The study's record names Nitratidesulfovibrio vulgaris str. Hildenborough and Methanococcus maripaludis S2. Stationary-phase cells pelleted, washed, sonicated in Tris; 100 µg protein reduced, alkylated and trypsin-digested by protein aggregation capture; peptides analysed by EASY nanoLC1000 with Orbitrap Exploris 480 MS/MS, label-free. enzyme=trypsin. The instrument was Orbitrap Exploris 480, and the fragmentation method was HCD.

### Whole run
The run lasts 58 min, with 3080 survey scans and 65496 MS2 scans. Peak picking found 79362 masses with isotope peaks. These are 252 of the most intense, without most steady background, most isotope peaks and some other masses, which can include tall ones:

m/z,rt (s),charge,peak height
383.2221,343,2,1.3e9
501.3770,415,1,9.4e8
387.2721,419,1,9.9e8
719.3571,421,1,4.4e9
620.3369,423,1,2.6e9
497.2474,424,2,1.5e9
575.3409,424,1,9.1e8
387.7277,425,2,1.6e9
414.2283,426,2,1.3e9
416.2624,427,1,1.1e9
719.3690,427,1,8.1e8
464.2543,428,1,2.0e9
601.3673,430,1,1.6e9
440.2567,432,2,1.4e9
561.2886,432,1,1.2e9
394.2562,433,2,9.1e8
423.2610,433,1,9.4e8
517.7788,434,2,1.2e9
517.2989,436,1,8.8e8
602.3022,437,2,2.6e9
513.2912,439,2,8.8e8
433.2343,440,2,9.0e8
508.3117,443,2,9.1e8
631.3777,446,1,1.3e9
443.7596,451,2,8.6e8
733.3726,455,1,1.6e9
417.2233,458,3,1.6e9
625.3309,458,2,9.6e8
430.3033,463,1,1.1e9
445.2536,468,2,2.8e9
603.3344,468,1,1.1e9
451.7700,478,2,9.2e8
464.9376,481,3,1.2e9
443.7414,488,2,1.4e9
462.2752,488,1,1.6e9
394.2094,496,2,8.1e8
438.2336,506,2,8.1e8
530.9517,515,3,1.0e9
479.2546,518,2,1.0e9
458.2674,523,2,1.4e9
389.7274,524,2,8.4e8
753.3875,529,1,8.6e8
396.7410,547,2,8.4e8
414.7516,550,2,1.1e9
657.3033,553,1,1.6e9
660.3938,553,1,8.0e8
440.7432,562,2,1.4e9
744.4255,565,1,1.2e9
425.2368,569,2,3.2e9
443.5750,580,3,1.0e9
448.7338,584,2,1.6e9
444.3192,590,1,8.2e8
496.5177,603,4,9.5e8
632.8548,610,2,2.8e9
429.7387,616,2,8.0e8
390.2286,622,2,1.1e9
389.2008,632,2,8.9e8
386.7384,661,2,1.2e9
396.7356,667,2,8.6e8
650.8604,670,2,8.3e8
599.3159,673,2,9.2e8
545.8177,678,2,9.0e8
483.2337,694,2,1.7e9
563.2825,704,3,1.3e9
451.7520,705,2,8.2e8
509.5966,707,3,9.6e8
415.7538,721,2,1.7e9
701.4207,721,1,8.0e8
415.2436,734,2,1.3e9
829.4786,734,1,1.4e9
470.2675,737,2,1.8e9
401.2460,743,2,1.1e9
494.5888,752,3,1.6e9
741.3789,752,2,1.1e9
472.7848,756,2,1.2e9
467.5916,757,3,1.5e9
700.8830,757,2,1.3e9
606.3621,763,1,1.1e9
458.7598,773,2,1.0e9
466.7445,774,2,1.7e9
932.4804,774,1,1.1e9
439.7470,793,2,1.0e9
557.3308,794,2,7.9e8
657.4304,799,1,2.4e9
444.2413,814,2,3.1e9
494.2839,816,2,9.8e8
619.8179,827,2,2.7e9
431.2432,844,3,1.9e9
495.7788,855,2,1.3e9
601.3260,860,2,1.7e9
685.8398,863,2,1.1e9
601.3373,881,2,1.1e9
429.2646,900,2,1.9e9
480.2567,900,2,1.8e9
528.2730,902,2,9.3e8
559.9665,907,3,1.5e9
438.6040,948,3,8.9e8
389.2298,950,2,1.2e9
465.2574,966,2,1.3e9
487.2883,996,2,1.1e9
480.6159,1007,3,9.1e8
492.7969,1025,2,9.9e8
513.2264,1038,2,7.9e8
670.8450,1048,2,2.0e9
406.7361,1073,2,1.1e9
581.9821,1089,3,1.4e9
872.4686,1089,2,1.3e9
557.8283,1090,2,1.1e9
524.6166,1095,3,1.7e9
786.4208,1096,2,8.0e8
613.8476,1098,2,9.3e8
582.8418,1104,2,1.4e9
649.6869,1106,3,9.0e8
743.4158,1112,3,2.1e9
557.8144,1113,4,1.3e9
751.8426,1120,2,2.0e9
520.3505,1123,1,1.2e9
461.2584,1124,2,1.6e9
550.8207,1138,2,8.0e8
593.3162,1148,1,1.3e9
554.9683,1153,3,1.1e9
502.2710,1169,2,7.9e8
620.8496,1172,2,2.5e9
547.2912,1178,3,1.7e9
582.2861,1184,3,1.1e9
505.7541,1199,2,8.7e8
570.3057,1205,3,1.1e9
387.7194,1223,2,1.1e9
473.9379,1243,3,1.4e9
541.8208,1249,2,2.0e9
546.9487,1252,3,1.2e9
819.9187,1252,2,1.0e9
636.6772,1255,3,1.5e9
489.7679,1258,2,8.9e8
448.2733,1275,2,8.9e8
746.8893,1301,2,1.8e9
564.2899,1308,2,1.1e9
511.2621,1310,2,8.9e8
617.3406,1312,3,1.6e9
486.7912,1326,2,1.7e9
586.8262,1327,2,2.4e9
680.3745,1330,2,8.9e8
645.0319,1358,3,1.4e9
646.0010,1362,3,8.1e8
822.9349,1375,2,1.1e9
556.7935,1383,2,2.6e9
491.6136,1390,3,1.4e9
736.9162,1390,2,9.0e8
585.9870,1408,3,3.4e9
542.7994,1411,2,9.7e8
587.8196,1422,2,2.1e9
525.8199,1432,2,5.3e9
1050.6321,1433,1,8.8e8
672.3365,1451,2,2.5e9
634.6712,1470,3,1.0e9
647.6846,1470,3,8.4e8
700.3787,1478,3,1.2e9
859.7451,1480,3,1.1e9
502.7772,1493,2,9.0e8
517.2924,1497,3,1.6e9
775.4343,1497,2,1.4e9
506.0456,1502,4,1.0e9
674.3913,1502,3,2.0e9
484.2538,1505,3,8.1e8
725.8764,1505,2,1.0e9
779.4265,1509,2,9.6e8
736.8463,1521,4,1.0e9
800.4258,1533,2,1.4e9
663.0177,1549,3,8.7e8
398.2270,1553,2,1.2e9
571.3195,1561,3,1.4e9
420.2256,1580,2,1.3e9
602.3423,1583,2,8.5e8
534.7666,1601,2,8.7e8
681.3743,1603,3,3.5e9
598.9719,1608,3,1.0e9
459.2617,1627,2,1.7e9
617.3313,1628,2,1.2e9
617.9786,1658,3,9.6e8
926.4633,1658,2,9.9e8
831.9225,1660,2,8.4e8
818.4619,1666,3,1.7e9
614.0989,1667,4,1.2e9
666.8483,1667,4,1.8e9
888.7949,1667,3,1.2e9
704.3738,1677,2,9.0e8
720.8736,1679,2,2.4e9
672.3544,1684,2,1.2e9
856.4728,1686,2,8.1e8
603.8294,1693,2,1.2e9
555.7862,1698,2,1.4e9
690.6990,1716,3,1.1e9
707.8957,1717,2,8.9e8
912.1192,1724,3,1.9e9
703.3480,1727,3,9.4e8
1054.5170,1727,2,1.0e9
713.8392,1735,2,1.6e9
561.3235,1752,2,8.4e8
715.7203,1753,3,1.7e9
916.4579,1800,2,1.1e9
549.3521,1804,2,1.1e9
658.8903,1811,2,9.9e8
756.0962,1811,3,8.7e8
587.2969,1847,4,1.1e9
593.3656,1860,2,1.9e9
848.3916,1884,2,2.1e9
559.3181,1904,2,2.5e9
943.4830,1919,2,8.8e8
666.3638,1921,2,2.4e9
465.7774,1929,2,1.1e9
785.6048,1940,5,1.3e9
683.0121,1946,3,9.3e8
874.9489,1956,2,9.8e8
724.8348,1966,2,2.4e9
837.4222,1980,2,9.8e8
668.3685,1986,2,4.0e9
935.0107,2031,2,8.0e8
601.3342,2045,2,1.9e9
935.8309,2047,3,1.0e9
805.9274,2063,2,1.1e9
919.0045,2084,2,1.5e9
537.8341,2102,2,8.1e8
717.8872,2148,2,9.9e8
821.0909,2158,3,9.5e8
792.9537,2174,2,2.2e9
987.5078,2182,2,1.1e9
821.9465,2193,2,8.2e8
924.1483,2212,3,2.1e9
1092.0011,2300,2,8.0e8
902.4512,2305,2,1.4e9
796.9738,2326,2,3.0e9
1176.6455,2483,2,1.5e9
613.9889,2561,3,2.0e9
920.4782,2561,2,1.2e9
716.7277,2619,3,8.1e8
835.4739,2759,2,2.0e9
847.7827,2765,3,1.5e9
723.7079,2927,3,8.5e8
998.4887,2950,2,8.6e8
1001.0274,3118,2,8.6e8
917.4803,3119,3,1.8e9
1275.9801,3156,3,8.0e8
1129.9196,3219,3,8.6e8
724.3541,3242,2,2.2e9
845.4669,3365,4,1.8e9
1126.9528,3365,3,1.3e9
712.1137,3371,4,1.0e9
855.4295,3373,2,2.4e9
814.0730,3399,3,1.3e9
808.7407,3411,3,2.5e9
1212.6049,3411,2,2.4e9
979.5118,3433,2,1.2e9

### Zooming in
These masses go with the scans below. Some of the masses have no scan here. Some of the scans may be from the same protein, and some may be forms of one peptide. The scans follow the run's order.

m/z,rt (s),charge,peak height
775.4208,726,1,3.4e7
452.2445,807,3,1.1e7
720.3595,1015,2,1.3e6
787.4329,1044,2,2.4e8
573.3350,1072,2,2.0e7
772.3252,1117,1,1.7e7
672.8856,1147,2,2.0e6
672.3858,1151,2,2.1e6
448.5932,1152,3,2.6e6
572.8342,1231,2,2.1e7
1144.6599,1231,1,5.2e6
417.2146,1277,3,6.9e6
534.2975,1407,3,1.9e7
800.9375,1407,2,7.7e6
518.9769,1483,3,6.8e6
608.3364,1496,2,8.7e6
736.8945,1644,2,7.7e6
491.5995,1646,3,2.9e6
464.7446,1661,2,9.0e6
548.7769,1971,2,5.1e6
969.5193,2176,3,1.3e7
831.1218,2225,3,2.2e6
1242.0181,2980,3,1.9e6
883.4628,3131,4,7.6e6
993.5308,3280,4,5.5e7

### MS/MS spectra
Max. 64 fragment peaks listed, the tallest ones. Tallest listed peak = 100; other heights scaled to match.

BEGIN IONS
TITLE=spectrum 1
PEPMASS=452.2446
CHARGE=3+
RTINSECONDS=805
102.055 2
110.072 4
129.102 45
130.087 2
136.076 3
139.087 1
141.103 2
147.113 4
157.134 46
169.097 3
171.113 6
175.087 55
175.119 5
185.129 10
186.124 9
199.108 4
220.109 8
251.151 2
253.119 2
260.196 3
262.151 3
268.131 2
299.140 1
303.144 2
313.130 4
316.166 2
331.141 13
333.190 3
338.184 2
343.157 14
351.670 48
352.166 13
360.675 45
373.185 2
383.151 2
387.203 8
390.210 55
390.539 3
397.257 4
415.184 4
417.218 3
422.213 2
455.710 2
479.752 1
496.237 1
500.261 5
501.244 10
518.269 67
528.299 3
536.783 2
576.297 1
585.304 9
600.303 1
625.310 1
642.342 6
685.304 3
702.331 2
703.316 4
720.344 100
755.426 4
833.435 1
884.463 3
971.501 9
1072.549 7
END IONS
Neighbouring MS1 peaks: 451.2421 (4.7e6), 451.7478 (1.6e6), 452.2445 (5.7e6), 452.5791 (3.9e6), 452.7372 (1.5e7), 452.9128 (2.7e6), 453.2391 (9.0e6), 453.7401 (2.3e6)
Candidate: GKPTSELNMHLK
Match confidence: fairly high
Could also be: none found
Protein: L-fuculose phosphate aldolase (fucA, Q6LY06)
Fragment assignments: immonium E 102.06, immonium H 110.07, y1-H2O 129.10, y1-NH3 130.09, y1 147.11, b2-NH3 169.10, b2 186.12, y2 260.20, y10+++ 390.54, y3 397.26, y4 528.30, y9++ 536.78, y10-H2O++ 576.30, y10++ 585.30, b6 600.30, y5-NH3 625.31, y5 642.34, y6 755.43, y7 884.46, y8 971.50, y9 1072.55

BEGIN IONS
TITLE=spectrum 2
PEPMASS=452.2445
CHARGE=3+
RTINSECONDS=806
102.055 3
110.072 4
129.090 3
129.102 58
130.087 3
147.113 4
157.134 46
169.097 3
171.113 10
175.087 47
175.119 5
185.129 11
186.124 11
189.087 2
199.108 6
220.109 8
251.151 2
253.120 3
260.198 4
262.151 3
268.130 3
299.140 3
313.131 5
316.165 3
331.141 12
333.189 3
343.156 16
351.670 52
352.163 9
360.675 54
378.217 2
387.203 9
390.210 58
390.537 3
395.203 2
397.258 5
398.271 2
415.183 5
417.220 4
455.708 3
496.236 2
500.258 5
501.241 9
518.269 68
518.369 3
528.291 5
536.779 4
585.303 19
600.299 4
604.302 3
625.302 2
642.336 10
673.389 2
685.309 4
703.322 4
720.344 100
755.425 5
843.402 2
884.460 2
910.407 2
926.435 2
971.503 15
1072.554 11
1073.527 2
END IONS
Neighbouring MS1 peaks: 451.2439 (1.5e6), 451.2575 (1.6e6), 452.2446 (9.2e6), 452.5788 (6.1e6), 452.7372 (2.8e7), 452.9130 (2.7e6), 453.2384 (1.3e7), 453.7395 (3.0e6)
The same precursor as scan 1 and at about the same time. The peaks in common include scan 1's y5, y6, y7, y8, y9, y9++, y10++ and y10+++.
Candidate: GKPTSELNMHLK
Match confidence: fairly high
Could also be: none found
Protein: L-fuculose phosphate aldolase (fucA, Q6LY06)
Fragment assignments: immonium E 102.06, immonium H 110.07, y1-H2O 129.10, y1-NH3 130.09, y1 147.11, b2-NH3 169.10, b2 186.12, y2 260.20, y6++ 378.22, y10+++ 390.54, y3 397.26, y4 528.29, y9++ 536.78, y10++ 585.30, b6 600.30, y5 642.34, y6 755.43, y7 884.46, y8 971.50, y9 1072.55

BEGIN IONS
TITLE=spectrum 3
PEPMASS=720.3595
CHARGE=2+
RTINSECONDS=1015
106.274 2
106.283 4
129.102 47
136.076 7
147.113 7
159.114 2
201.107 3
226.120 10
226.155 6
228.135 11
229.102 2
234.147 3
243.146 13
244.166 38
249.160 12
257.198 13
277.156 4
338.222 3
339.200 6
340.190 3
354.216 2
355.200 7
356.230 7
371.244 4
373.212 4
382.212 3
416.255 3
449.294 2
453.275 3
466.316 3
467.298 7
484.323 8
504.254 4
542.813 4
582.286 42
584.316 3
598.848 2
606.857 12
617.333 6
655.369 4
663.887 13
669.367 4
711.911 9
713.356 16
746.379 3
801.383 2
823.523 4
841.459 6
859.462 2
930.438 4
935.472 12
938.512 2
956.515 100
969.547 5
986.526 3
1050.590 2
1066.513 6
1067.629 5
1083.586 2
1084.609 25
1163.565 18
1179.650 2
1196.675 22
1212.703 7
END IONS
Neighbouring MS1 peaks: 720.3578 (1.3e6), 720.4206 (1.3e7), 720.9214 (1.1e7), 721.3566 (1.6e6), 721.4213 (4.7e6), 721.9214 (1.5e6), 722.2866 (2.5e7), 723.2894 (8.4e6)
Candidate: IYPMSDEKIESK
Match confidence: fairly high
Could also be: none found
Protein: 2-phospho-L-lactate transferase (cofD, Q6M067)
Fragment assignments: y1-H2O 129.10, immonium Y 136.08, y1 147.11, y2 234.15, a2 249.16, b2 277.16, y10++ 582.29, y8 935.47, y9 1066.51, y10 1163.57
Probably mixed in: INKKPLELMEPK (2+), giving b2 228.14, y2 244.17, b3 356.23, y3 373.21, b4 484.32, y4 504.25, y5 617.33, y6 746.38, y7 859.46, y8 956.52, b9 1067.63, y9 1084.61, b10 1196.68, y10 1212.70

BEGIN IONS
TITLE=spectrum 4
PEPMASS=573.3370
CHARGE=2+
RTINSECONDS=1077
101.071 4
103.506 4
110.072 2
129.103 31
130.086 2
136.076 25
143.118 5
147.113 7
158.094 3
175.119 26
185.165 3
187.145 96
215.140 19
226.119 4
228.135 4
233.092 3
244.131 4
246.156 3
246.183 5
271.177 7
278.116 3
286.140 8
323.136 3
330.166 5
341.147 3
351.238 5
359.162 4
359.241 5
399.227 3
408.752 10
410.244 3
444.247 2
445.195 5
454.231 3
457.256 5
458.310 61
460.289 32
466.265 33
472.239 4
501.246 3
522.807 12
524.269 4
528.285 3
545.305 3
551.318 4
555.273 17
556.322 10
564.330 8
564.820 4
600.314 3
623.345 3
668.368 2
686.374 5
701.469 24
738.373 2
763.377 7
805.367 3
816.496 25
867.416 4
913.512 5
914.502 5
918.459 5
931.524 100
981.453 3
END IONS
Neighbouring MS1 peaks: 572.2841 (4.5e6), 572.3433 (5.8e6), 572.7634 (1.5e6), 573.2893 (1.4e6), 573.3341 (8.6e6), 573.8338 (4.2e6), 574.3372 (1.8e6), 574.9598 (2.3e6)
Candidate: TIDDKITLAR
Match confidence: fairly high
Could also be: none found
Protein: 2-phospho-L-lactate transferase (cofD, Q6M067)
Fragment assignments: y1-NH3 158.09, y1 175.12, a2 187.15, b2 215.14, internal DK 244.13, y2 246.16, b3 330.17, y6++ 351.24, y3 359.24, y7++ 408.75, b4 445.20, y8-H2O++ 457.26, y4 460.29, y8++ 466.27, internal IDDK 472.24, y9++ 522.81, precursor-H2O++ 564.33, precursor-NH3++ 564.82, b6-H2O 668.37, b6 686.37, y6 701.47, y7 816.50, y8-H2O 913.51, y8-NH3 914.50, y8 931.52

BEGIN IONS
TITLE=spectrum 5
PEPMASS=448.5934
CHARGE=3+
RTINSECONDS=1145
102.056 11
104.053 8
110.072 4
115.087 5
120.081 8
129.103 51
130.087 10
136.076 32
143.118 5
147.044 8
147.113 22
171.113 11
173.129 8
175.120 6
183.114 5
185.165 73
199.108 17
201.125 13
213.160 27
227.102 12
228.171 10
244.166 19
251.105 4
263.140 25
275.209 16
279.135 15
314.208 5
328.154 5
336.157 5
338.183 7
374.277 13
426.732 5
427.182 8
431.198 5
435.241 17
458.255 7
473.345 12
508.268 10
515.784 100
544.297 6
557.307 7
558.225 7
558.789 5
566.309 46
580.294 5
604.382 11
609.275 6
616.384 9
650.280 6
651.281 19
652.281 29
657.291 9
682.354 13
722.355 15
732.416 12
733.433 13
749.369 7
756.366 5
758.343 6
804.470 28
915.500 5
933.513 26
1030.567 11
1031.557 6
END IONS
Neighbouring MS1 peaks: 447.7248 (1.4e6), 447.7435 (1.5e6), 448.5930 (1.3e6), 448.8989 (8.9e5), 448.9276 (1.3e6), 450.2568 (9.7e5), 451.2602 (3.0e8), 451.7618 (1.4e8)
Candidate: LVTPEAEMVVKK
Match confidence: high
Could also be: none found
Protein: L-fuculose phosphate aldolase (fucA, Q6LY06)
Fragment assignments: immonium E 102.06, immonium M 104.05, y1-H2O 129.10, y1-NH3 130.09, y1 147.11, internal TP-CO 171.11, internal VT-CO 173.13, internal VT-H2O 183.11, a2 185.17, internal TP 199.11, internal VT 201.13, b2 213.16, internal PE 227.10, internal VK 228.17, y2 275.21, b3 314.21, internal TPE 328.15, y3 374.28, internal PEAE 427.18, internal AEMV 431.20, y8-H2O++ 458.26, y4 473.35, y9++ 515.78, y10-H2O++ 557.31, internal PEAEM 558.23, y10++ 566.31, y5 604.38, internal PEAEMV 657.29, y6 733.43, y7 804.47, y8-H2O 915.50, y8 933.51, y9 1030.57

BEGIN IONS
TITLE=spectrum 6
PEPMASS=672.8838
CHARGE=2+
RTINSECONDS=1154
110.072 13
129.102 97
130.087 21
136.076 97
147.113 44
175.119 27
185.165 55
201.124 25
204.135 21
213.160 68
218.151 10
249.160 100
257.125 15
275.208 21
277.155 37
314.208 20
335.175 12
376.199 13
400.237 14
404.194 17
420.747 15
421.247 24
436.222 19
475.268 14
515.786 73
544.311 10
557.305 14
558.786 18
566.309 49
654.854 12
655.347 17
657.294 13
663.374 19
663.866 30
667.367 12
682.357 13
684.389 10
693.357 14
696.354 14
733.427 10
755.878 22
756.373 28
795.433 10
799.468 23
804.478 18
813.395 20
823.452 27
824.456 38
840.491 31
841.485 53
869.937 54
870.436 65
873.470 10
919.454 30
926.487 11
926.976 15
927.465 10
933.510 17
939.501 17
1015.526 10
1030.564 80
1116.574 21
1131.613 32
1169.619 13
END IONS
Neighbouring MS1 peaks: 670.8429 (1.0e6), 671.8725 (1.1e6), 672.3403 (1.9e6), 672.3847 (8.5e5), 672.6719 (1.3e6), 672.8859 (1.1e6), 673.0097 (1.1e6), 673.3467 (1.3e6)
Candidate: LVTPEAEMVVKK with an M+1 precursor
Match confidence: high
Could also be: none found
Protein: L-fuculose phosphate aldolase (fucA, Q6LY06)
Fragment assignments: y1-H2O 129.10, y1-NH3 130.09, y1 147.11, a2 185.17, b2 213.16, y2 275.21, b3 314.21, y9++ 515.79, y10-H2O++ 557.31, y10++ 566.31, internal PEAEMV 657.29, precursor-H2O++ 663.37, precursor-NH3++ 663.87, y6 733.43, y8 933.51, y9 1030.56, y10 1131.61

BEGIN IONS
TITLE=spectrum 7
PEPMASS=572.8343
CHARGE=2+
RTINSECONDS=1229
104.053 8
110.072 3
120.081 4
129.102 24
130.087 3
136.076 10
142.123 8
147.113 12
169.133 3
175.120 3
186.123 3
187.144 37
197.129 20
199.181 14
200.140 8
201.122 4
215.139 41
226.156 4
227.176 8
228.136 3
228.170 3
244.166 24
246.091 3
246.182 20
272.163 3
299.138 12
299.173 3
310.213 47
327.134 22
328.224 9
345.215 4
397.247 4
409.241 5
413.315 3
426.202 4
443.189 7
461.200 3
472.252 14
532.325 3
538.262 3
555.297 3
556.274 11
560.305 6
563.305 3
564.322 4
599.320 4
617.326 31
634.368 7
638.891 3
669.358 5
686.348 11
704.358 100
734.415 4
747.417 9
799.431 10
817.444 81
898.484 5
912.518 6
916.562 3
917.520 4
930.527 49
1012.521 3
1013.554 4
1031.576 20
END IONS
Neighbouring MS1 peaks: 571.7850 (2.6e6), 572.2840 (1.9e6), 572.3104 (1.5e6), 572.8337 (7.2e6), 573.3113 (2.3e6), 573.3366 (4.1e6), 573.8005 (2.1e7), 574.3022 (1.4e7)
Candidate: ITILSGGTGTPK
Match confidence: high
Could also be: none found
Protein: 2-phospho-L-lactate transferase (cofD, Q6M067)
Fragment assignments: y1-H2O 129.10, y1-NH3 130.09, y1 147.11, a2 187.14, b2-H2O 197.13, internal IL-CO 199.18, internal LS 201.12, b2 215.14, y2-H2O 226.16, internal IL 227.18, y2 244.17, b3-H2O 310.21, b3 328.22, y3 345.22, y6 560.31, precursor-NH3++ 564.32, y7-H2O 599.32, y7 617.33, y8-H2O 686.35, y8 704.36, y9-H2O 799.43, y9 817.44, y10-H2O 912.52, y10 930.53, y11 1031.58

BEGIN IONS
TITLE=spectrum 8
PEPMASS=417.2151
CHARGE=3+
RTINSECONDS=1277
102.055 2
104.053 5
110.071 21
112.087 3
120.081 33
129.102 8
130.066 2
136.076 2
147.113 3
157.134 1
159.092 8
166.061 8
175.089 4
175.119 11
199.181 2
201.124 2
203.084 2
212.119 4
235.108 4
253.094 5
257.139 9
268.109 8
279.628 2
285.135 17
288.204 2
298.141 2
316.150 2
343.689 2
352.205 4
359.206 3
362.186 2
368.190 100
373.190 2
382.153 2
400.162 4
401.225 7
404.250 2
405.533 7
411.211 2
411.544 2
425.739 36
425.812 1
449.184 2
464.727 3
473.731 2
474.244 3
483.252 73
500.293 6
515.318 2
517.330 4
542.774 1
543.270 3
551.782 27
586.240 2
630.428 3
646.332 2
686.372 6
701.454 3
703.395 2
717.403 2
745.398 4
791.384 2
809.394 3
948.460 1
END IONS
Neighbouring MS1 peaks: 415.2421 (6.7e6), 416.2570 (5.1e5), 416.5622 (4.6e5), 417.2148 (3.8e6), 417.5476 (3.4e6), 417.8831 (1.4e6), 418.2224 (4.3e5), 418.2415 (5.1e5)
Candidate: FHDFWVSRR
Match confidence: high
Could also be: none found
Protein: 2-phospho-L-lactate transferase (cofD, Q6M067)
Fragment assignments: immonium H 110.07, immonium R-NH3 112.09, immonium F 120.08, immonium W 159.09, y1 175.12, internal HD 253.09, a2 257.14, b2 285.14, y5-NH3++ 343.69, y5++ 352.21, y8+++ 368.19, internal WVS 373.19, b3-H2O 382.15, b3 400.16, y3-NH3 401.23, precursor-H2O+++ 411.21, precursor-H2O+++ iso1 411.54, y6++ 425.74, internal DFW 449.18, y7-H2O++ 474.24, y7++ 483.25, y4-NH3 500.29, y8-H2O++ 542.77, y8-NH3++ 543.27, y8++ 551.78, internal HDFW 586.24, y5-NH3 686.37, y5 703.40

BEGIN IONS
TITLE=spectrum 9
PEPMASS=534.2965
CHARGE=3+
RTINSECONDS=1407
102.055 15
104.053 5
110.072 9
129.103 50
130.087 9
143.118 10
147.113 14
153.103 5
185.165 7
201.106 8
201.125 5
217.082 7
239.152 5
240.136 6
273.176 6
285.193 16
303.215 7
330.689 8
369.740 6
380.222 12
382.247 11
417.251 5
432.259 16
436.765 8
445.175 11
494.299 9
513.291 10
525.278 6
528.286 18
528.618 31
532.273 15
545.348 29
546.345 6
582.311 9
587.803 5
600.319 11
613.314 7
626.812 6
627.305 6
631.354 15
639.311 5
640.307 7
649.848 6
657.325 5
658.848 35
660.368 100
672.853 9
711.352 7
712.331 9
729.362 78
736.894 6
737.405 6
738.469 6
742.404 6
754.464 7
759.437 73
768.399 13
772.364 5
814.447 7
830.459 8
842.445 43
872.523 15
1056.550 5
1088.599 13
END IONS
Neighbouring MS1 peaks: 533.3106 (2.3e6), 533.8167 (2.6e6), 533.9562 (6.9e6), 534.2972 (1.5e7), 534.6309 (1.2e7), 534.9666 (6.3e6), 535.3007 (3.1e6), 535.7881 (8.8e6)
Candidate: KGVPMSEIVDIERK
Match confidence: high
Could also be: none found
Protein: 2-phospho-L-lactate transferase (cofD, Q6M067)
Fragment assignments: immonium E 102.06, immonium M 104.05, y1-H2O 129.10, y1-NH3 130.09, y1 147.11, internal SE 217.08, y4++ 273.18, b3 285.19, y2 303.22, y5++ 330.69, y6++ 380.22, b4 382.25, y3 432.26, y7++ 436.77, internal PMSE 445.18, b5 513.29, precursor-NH3+++ 528.62, y4 545.35, b6-H2O 582.31, b6 600.32, b12++ 649.85, internal PMSEIV 657.33, y11++ 658.85, y5 660.37, b7-H2O 711.35, b7-NH3 712.33, b7 729.36, y13++ 736.89, y6-NH3 742.40, y6 759.44, a8 814.45, b8 842.45, y7 872.52, b10 1056.55, y9 1088.60

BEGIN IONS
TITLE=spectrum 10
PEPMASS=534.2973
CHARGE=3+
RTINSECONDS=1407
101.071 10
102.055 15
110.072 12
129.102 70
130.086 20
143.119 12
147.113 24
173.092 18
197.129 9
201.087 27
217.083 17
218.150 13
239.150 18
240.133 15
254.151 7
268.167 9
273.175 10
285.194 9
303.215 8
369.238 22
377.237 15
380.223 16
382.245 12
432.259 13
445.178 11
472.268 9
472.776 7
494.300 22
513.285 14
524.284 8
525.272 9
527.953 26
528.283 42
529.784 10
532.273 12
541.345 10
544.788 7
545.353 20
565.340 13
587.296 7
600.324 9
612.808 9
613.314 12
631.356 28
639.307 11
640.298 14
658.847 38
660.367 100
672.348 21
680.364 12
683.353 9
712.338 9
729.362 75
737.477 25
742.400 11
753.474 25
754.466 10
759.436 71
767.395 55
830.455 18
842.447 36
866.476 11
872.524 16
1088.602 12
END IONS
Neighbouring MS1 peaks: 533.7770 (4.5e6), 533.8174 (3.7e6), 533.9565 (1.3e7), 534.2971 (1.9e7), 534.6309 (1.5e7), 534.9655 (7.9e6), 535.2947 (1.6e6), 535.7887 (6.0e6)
The same precursor as scan 9 and at about the same time. The peaks in common include scan 9's y3, y4++, y5, y6, y6++, y7, y9 and y11++.
Candidate: KGVPMSEIVDIERK
Match confidence: high
Could also be: none found
Protein: 2-phospho-L-lactate transferase (cofD, Q6M067)
Fragment assignments: immonium E 102.06, y1-H2O 129.10, y1-NH3 130.09, y1 147.11, internal VP 197.13, internal SE 217.08, internal GVP 254.15, b3-NH3 268.17, y4++ 273.18, b3 285.19, y2 303.22, y6++ 380.22, b4 382.25, y3 432.26, internal PMSE 445.18, b5 513.29, b6 600.32, y11++ 658.85, y5 660.37, b7-NH3 712.34, b7 729.36, y6-NH3 742.40, y6 759.44, b8 842.45, y7 872.52, y9 1088.60
Probably mixed in: EAVSDASFLK (2+), giving b2 201.09, y4 494.30, y5 565.34, y6 680.36, y7 767.40

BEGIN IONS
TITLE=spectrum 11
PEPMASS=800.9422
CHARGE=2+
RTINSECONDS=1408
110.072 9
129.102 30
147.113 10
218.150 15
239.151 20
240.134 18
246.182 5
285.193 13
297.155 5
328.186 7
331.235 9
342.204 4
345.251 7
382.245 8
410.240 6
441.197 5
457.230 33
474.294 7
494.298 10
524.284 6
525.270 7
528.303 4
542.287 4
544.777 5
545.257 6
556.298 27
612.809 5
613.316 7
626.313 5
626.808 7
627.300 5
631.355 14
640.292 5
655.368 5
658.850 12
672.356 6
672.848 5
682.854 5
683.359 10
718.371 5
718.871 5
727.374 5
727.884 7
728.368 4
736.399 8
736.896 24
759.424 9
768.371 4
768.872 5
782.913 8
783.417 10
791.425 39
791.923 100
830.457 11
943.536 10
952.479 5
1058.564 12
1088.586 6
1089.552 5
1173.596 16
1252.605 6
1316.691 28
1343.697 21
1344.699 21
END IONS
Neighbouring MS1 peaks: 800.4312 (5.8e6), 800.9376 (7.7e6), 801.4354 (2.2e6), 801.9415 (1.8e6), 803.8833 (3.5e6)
The same neutral mass as scan 10, at another charge and at about the same time. Recurring here: that scan's b3, b4, y1, y9 and y11++.
Candidate: KGVPMSEIVDIERK
Match confidence: fairly high
Could also be: none found
Protein: 2-phospho-L-lactate transferase (cofD, Q6M067)
Fragment assignments: y1-H2O 129.10, y1 147.11, b3 285.19, internal IVD 328.19, internal EIV 342.20, b4 382.25, internal EIVD 457.23, y11++ 658.85, b13++ 727.88, y13++ 736.90, y9 1088.59, y11 1316.69

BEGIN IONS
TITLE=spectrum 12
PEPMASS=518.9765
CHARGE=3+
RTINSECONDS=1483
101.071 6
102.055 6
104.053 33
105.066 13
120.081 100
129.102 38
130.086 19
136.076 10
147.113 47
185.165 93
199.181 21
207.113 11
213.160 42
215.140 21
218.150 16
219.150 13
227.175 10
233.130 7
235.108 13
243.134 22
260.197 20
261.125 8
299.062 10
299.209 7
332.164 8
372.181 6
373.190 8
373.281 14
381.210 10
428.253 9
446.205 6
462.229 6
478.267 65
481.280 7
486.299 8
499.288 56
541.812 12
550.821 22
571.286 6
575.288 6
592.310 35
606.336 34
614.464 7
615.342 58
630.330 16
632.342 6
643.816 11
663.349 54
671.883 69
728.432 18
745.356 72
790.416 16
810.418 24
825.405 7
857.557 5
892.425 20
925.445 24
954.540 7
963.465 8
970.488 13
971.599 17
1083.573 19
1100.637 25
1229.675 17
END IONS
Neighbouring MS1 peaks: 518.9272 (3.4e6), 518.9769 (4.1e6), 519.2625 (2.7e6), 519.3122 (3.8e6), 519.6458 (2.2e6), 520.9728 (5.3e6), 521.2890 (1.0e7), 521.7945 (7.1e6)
Candidate: VLIEENNEKILLK
Match confidence: high
Could also be: none found
Protein: 2-phospho-L-lactate transferase (cofD, Q6M067)
Fragment assignments: immonium E 102.06, y1-H2O 129.10, y1-NH3 130.09, y1 147.11, a2 185.17, b2 213.16, y2 260.20, y3 373.28, y8++ 486.30, y9-H2O++ 541.81, y9++ 550.82, y10-H2O++ 606.34, y5 614.46, y10++ 615.34, y11++ 671.88, y12++ 728.43, y7 857.56, y8 971.60, y9 1100.64, y10 1229.68

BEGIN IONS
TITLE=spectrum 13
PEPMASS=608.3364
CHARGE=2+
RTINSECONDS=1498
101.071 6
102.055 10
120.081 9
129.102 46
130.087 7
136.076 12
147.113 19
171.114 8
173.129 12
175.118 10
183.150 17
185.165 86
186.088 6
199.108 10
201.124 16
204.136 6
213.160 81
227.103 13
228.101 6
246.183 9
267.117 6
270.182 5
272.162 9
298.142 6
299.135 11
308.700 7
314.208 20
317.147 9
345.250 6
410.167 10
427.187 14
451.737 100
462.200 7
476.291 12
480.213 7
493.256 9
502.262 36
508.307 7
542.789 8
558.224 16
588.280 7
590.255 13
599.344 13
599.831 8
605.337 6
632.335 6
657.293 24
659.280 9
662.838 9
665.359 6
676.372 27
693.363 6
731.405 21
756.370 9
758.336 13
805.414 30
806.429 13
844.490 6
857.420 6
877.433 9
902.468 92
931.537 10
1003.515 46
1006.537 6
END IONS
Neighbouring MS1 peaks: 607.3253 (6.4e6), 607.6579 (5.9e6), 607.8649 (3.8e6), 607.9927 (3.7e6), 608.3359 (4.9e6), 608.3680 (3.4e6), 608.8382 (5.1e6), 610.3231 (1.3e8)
Against scan 5, the neutral mass is about 128.10 Da lighter. Recurring here: scan 5's b2, b3 and y1. Moved by the same mass: scan 5's y3 to 246.18 (y2 here), y4 to 345.25 (y3 here), y5 to 476.29 (y4 here), y6 to 605.34 (y5 here), y7 to 676.37 (y6 here).
Candidate: LVTPEAEMVVK
Match confidence: high
Could also be: none found
Protein: L-fuculose phosphate aldolase (fucA, Q6LY06)
Fragment assignments: immonium E 102.06, y1-H2O 129.10, y1-NH3 130.09, y1 147.11, internal TP-CO 171.11, internal VT-CO 173.13, a2 185.17, internal TP 199.11, internal VT 201.12, b2 213.16, internal PE 227.10, y2 246.18, internal PEA 298.14, b3 314.21, y3 345.25, y8++ 451.74, y4 476.29, y9-H2O++ 493.26, y9++ 502.26, y10-H2O++ 542.79, internal PEAEM 558.22, precursor-NH3++ 599.83, y5 605.34, internal PEAEMV 657.29, y6 676.37, y7 805.41, y8 902.47, y9 1003.52

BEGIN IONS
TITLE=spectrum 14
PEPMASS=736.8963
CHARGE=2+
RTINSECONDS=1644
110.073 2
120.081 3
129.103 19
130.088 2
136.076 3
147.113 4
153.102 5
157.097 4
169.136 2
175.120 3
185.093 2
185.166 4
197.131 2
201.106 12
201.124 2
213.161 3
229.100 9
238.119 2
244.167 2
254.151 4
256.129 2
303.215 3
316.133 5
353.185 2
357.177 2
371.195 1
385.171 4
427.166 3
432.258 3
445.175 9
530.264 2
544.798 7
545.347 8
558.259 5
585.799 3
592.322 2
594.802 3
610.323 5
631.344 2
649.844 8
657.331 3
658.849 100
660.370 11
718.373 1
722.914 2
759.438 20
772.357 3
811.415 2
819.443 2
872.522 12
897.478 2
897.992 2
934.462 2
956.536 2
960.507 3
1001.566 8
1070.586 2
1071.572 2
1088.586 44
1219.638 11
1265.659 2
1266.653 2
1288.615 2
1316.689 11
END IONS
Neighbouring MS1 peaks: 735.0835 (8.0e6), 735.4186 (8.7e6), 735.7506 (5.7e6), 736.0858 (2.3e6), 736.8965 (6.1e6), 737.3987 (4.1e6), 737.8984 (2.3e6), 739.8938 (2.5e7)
Compared with scan 9, this peptide measures about 128.09 Da lighter. The peaks in common include that scan's y1, y2, y3, y4, y5, y6, y7 and y11++. Moved by the same mass: scan 9's b3 to 157.10 (b2 here), b4 to 254.15 (b3 here).
Candidate: GVPMSEIVDIERK
Match confidence: high
Could also be: none found
Protein: 2-phospho-L-lactate transferase (cofD, Q6M067)
Fragment assignments: a2 129.10, y1-NH3 130.09, y1 147.11, b2 157.10, internal IV-CO 185.17, internal VP 197.13, internal PM-CO 201.11, internal IV 213.16, internal PM 229.10, b3 254.15, y2 303.22, internal PMS 316.13, y3 432.26, internal PMSE 445.18, y9++ 544.80, y4 545.35, internal PMSEI 558.26, y10++ 610.32, y11-H2O++ 649.84, internal PMSEIV 657.33, y11++ 658.85, y5 660.37, y6 759.44, y7 872.52, y8 1001.57, y9-H2O 1070.59, y9-NH3 1071.57, y10 1219.64, y11 1316.69

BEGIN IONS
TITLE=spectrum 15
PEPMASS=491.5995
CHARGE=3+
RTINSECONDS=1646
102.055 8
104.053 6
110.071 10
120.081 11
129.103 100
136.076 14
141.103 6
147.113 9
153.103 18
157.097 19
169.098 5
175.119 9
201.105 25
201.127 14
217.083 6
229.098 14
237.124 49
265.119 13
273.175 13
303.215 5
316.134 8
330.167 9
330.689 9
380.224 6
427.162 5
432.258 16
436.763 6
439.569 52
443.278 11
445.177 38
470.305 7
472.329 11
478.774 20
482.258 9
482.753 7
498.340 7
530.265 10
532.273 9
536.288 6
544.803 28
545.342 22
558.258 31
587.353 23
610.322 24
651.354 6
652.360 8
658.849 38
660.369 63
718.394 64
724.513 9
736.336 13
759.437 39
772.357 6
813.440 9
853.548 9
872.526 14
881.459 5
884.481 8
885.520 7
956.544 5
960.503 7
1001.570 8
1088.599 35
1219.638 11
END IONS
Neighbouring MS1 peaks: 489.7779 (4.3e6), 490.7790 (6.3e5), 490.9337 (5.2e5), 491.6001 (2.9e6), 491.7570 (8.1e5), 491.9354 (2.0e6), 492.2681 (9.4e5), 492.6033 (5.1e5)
Same neutral mass as scan 14, in a different charge state and at about the same time. Shared peaks include scan 14's y5, y6, y7, y8, y9++, y10, y10++ and y11++.
Candidate: GVPMSEIVDIERK
Match confidence: high
Could also be: none found
Protein: 2-phospho-L-lactate transferase (cofD, Q6M067)
Fragment assignments: immonium E 102.06, immonium M 104.05, a2 129.10, y1 147.11, b2 157.10, internal SE 217.08, y4++ 273.18, y2 303.22, internal PMS 316.13, internal SEI 330.17, y5++ 330.69, y6++ 380.22, y3 432.26, y7++ 436.76, y11+++ 439.57, internal PMSE 445.18, y9-NH3++ 536.29, y9++ 544.80, y4 545.34, internal PMSEI 558.26, y10++ 610.32, y11++ 658.85, y5 660.37, y6 759.44, y7 872.53, y8 1001.57, y9 1088.60, y10 1219.64

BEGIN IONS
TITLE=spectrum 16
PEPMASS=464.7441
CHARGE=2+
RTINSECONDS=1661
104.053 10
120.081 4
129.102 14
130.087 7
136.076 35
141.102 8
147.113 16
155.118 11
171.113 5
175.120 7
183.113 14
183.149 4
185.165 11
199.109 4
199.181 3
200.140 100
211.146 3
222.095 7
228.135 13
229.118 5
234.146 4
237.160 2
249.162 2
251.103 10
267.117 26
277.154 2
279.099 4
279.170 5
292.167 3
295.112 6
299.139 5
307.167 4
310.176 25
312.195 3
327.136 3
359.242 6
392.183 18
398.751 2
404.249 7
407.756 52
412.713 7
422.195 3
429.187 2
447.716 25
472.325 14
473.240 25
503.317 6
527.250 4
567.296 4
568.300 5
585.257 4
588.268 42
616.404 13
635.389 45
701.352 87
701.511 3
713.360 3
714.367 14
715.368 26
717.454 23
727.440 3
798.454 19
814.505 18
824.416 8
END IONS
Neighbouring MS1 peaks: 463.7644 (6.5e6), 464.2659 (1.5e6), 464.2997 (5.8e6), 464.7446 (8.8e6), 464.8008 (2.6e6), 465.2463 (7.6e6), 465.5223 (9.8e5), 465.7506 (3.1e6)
Candidate: NILDYYK
Match confidence: high
Could also be: none found
Protein: 2-phospho-L-lactate transferase (cofD, Q6M067)
Fragment assignments: y1-H2O 129.10, y1-NH3 130.09, immonium Y 136.08, y1 147.11, a2 200.14, b2 228.14, y2-H2O 292.17, y2 310.18, internal LDY 392.18, y3 473.24, y4 588.27, y5 701.35
Probably mixed in: IPTLVGLSK (2+), giving b2 211.15, y2 234.15, b3 312.20, y4 404.25, y5 503.32, y6 616.40, y7 717.45, y8 814.51

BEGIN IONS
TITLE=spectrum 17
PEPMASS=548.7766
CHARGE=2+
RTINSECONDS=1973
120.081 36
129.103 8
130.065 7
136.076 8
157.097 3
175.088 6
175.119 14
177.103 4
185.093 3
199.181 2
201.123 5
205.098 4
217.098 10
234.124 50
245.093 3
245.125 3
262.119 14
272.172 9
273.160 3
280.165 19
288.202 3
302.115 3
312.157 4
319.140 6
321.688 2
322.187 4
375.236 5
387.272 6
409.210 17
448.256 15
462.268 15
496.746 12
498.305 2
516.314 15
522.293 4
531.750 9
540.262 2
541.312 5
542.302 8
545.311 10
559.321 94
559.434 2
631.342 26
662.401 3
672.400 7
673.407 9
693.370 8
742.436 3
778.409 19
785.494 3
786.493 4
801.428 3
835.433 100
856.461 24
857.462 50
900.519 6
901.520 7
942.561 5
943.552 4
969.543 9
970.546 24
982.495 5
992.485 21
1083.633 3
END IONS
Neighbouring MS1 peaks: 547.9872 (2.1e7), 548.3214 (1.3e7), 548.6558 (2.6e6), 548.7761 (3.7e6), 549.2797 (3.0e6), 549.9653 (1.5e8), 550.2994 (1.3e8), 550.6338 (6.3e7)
Candidate: NFGFDEVLR
Match confidence: high
Could also be: none found
Protein: 2-phospho-L-lactate transferase (cofD, Q6M067)
Fragment assignments: immonium F 120.08, y1 175.12, internal FG-CO 177.10, internal FG 205.10, a2 234.12, b2-NH3 245.09, b2 262.12, y2 288.20, b3-NH3 302.12, b3 319.14, y3 387.27, y7-H2O++ 409.21, y4-H2O 498.31, y4 516.31, precursor-NH3++ 540.26, y5 631.34, y6 778.41, y7 835.43, y8 982.50
Probably mixed in: KGVYPPVDILPSLSR (3+), giving y3 375.24, b4 448.26, y4 462.27, b5 545.31, y5 559.32, y6 672.40, y7 785.49, b8 856.46, y8 900.52, b9 969.54

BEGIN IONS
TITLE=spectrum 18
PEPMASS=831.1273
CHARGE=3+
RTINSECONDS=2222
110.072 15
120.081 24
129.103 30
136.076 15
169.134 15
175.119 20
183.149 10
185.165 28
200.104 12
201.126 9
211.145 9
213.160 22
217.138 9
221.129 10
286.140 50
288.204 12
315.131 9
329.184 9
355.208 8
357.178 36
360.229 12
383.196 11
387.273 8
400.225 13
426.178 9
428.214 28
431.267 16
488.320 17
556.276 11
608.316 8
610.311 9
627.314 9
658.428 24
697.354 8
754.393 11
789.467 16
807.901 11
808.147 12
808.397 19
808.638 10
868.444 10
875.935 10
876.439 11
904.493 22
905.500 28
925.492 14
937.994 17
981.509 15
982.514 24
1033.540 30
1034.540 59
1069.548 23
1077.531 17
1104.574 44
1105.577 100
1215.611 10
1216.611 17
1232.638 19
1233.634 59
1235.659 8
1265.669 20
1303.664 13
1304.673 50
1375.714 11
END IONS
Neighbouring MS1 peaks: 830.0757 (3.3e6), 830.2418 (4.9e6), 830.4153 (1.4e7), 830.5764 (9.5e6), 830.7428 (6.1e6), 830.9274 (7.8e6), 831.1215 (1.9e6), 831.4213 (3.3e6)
Candidate: LVFAVSPIVGENPVSGPAGTLMHAK
Match confidence: fairly high
Could also be: none found
Protein: 2-phospho-L-lactate transferase (cofD, Q6M067)
Fragment assignments: immonium H 110.07, immonium F 120.08, y1-H2O 129.10, a2 185.17, y2-NH3 201.13, b2 213.16, y3 355.21, b3 360.23, b4 431.27, y9 925.49, y19++ 937.99, y20++ 981.51, y10 982.51, y11 1069.55, y13 1265.67
Probably mixed in: GDLAAQAEDMGLTVIR (2+), giving y1 175.12, b3 286.14, y2 288.20, b4 357.18, y3 387.27, b5 428.21, y4 488.32, b6 556.28, b7 627.31, y6 658.43, y7 789.47, y8 904.49, y9 1033.54, y10 1104.57, y11 1232.64, y12 1303.66

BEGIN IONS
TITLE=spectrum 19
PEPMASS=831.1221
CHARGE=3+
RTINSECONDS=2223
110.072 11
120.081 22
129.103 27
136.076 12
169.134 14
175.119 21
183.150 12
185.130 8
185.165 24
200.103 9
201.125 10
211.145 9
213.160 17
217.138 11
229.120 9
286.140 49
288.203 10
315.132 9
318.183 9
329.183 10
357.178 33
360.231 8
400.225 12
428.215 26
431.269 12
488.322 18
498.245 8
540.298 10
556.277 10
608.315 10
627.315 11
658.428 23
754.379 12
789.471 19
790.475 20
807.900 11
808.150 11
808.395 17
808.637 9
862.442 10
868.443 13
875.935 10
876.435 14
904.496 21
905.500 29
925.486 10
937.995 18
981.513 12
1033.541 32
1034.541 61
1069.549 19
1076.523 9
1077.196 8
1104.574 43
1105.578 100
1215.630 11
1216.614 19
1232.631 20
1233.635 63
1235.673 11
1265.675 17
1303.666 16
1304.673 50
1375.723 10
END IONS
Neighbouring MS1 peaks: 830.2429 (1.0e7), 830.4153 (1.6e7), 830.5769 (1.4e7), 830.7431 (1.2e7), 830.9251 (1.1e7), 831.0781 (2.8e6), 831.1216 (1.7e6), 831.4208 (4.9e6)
The same precursor as scan 18 and at about the same time. The peaks in common include that scan's b2, b3, b4, y9, y11, y13, y19++ and y20++.
Candidate: LVFAVSPIVGENPVSGPAGTLMHAK
Match confidence: fairly high
Could also be: none found
Protein: 2-phospho-L-lactate transferase (cofD, Q6M067)
Fragment assignments: immonium H 110.07, immonium F 120.08, y1-H2O 129.10, a2 185.17, y2-NH3 201.13, b2 213.16, b3 360.23, b4 431.27, y9 925.49, y19++ 938.00, y20++ 981.51, y11 1069.55, y13 1265.68
Probably mixed in: GDLAAQAEDMGLTVIR (2+), giving y1 175.12, b3 286.14, y2 288.20, b4 357.18, b5 428.22, y4 488.32, b6 556.28, b7 627.32, y6 658.43, y7 789.47, y8 904.50, y9 1033.54, y10 1104.57, y11 1232.63, y12 1303.67

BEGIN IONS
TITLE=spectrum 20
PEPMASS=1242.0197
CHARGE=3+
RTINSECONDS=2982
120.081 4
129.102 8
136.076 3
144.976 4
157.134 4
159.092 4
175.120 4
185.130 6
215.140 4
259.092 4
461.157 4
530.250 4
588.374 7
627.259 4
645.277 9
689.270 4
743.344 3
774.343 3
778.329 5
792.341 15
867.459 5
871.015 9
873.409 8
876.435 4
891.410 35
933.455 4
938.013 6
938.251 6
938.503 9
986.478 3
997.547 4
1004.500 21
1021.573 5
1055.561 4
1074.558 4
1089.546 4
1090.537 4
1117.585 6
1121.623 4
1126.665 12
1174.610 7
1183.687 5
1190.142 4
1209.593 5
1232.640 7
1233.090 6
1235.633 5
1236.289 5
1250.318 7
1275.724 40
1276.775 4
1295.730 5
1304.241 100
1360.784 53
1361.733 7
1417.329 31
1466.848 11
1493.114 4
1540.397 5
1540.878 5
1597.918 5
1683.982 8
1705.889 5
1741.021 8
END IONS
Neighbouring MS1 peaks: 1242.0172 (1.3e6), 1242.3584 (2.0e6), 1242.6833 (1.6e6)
Candidate: AIEESDFVIIGPSNPITSIGPILSISEIKDALKEK
Match confidence: fairly high
Could also be: none found
Protein: 2-phospho-L-lactate transferase (cofD, Q6M067)
Fragment assignments: immonium F 120.08, y1-H2O 129.10, a2 157.13, b2 185.13, internal IT 215.14, internal EE 259.09, internal EESD 461.16, b5 530.25, y5 588.37, b6-H2O 627.26, b6 645.28, b7-H2O 774.34, b7 792.34, y16++ 871.02, b8-H2O 873.41, b8 891.41, b9-H2O 986.48, b9 1004.50, b10 1117.59, y21++ 1126.67, b11 1174.61, y22++ 1183.69, y24++ 1275.72, y25-NH3++ 1295.73, y25++ 1304.24, y12 1360.78, y27++ 1417.33, y28++ 1466.85, y29++ 1540.40, y30++ 1597.92, y15 1683.98, y16 1741.02

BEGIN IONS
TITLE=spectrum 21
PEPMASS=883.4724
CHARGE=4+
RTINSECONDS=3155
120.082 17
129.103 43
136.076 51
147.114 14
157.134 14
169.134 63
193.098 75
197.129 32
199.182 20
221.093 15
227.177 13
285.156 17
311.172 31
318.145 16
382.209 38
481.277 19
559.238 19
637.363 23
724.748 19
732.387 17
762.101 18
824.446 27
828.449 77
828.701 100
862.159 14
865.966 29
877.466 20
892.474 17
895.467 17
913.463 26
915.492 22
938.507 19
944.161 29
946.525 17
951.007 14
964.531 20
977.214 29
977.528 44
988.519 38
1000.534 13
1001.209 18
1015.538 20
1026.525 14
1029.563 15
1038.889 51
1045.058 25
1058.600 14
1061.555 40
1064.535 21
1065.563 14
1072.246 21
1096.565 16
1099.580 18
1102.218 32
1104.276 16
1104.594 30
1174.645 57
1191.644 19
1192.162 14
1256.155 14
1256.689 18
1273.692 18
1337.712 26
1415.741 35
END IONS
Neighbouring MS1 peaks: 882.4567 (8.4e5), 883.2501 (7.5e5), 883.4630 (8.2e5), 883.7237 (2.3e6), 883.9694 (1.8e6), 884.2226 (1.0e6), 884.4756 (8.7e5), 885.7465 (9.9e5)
Candidate: GYPVNAVGVYEYYKDIVDVLVLDNSDINKKK
Match confidence: fairly high
Could also be: none found
Protein: 2-phospho-L-lactate transferase (cofD, Q6M067)
Fragment assignments: y1-H2O 129.10, immonium Y 136.08, y1 147.11, a2 193.10, b2 221.09, internal VNA 285.16, internal PVN 311.17, b3 318.15, internal PVNA 382.21, internal PVNAV 481.28, y11++ 637.36, y29++++ 828.45, y29++++ iso1 828.70, y24+++ 944.16, y8 946.53, y17++ 964.53, y27+++ 1038.89, y9 1061.56, b19-NH3++ 1064.54, y29+++ 1104.28, y10 1174.65, y20++ 1191.64, y21++ 1256.16, y11-NH3 1256.69, y11 1273.69, y22++ 1337.71, y24++ 1415.74

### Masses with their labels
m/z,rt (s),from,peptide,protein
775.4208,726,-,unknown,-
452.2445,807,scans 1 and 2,GKPTSELNMHLK,fucA
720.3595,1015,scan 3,IYPMSDEKIESK,cofD
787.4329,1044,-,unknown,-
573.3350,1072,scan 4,TIDDKITLAR,cofD
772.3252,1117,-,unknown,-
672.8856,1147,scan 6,LVTPEAEMVVKK with an M+1 precursor,fucA
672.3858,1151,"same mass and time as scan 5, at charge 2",LVTPEAEMVVKK,fucA
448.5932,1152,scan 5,LVTPEAEMVVKK,fucA
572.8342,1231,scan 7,ITILSGGTGTPK,cofD
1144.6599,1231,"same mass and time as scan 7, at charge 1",ITILSGGTGTPK,cofD
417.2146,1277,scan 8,FHDFWVSRR,cofD
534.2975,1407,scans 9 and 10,KGVPMSEIVDIERK,cofD
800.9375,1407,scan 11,KGVPMSEIVDIERK,cofD
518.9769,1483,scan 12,VLIEENNEKILLK,cofD
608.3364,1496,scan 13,LVTPEAEMVVK,fucA
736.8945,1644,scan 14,GVPMSEIVDIERK,cofD
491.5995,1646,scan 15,GVPMSEIVDIERK,cofD
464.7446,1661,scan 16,NILDYYK,cofD
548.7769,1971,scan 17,NFGFDEVLR,cofD
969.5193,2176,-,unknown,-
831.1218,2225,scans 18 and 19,LVFAVSPIVGENPVSGPAGTLMHAK,cofD
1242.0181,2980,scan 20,AIEESDFVIIGPSNPITSIGPILSISEIKDALKEK,cofD
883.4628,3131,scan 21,GYPVNAVGVYEYYKDIVDVLVLDNSDINKKK,cofD
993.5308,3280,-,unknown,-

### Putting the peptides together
- Scans 1, 2, 5, 6 and 13: 3 peptides of L-fuculose phosphate aldolase (fucA, Q6LY06). These scans cover residues 63-74 and 105-116 of its 180 residues.
- Scans 3, 4, 7, 8, 9, 10, 11, 12, 14, 15, 16, 17, 18, 19, 20 and 21: 12 peptides of 2-phospho-L-lactate transferase (cofD, Q6M067). These scans cover residues 3-14, 81-89, 107-120, 128-161, 186-276 and 291-307 of its 309 residues.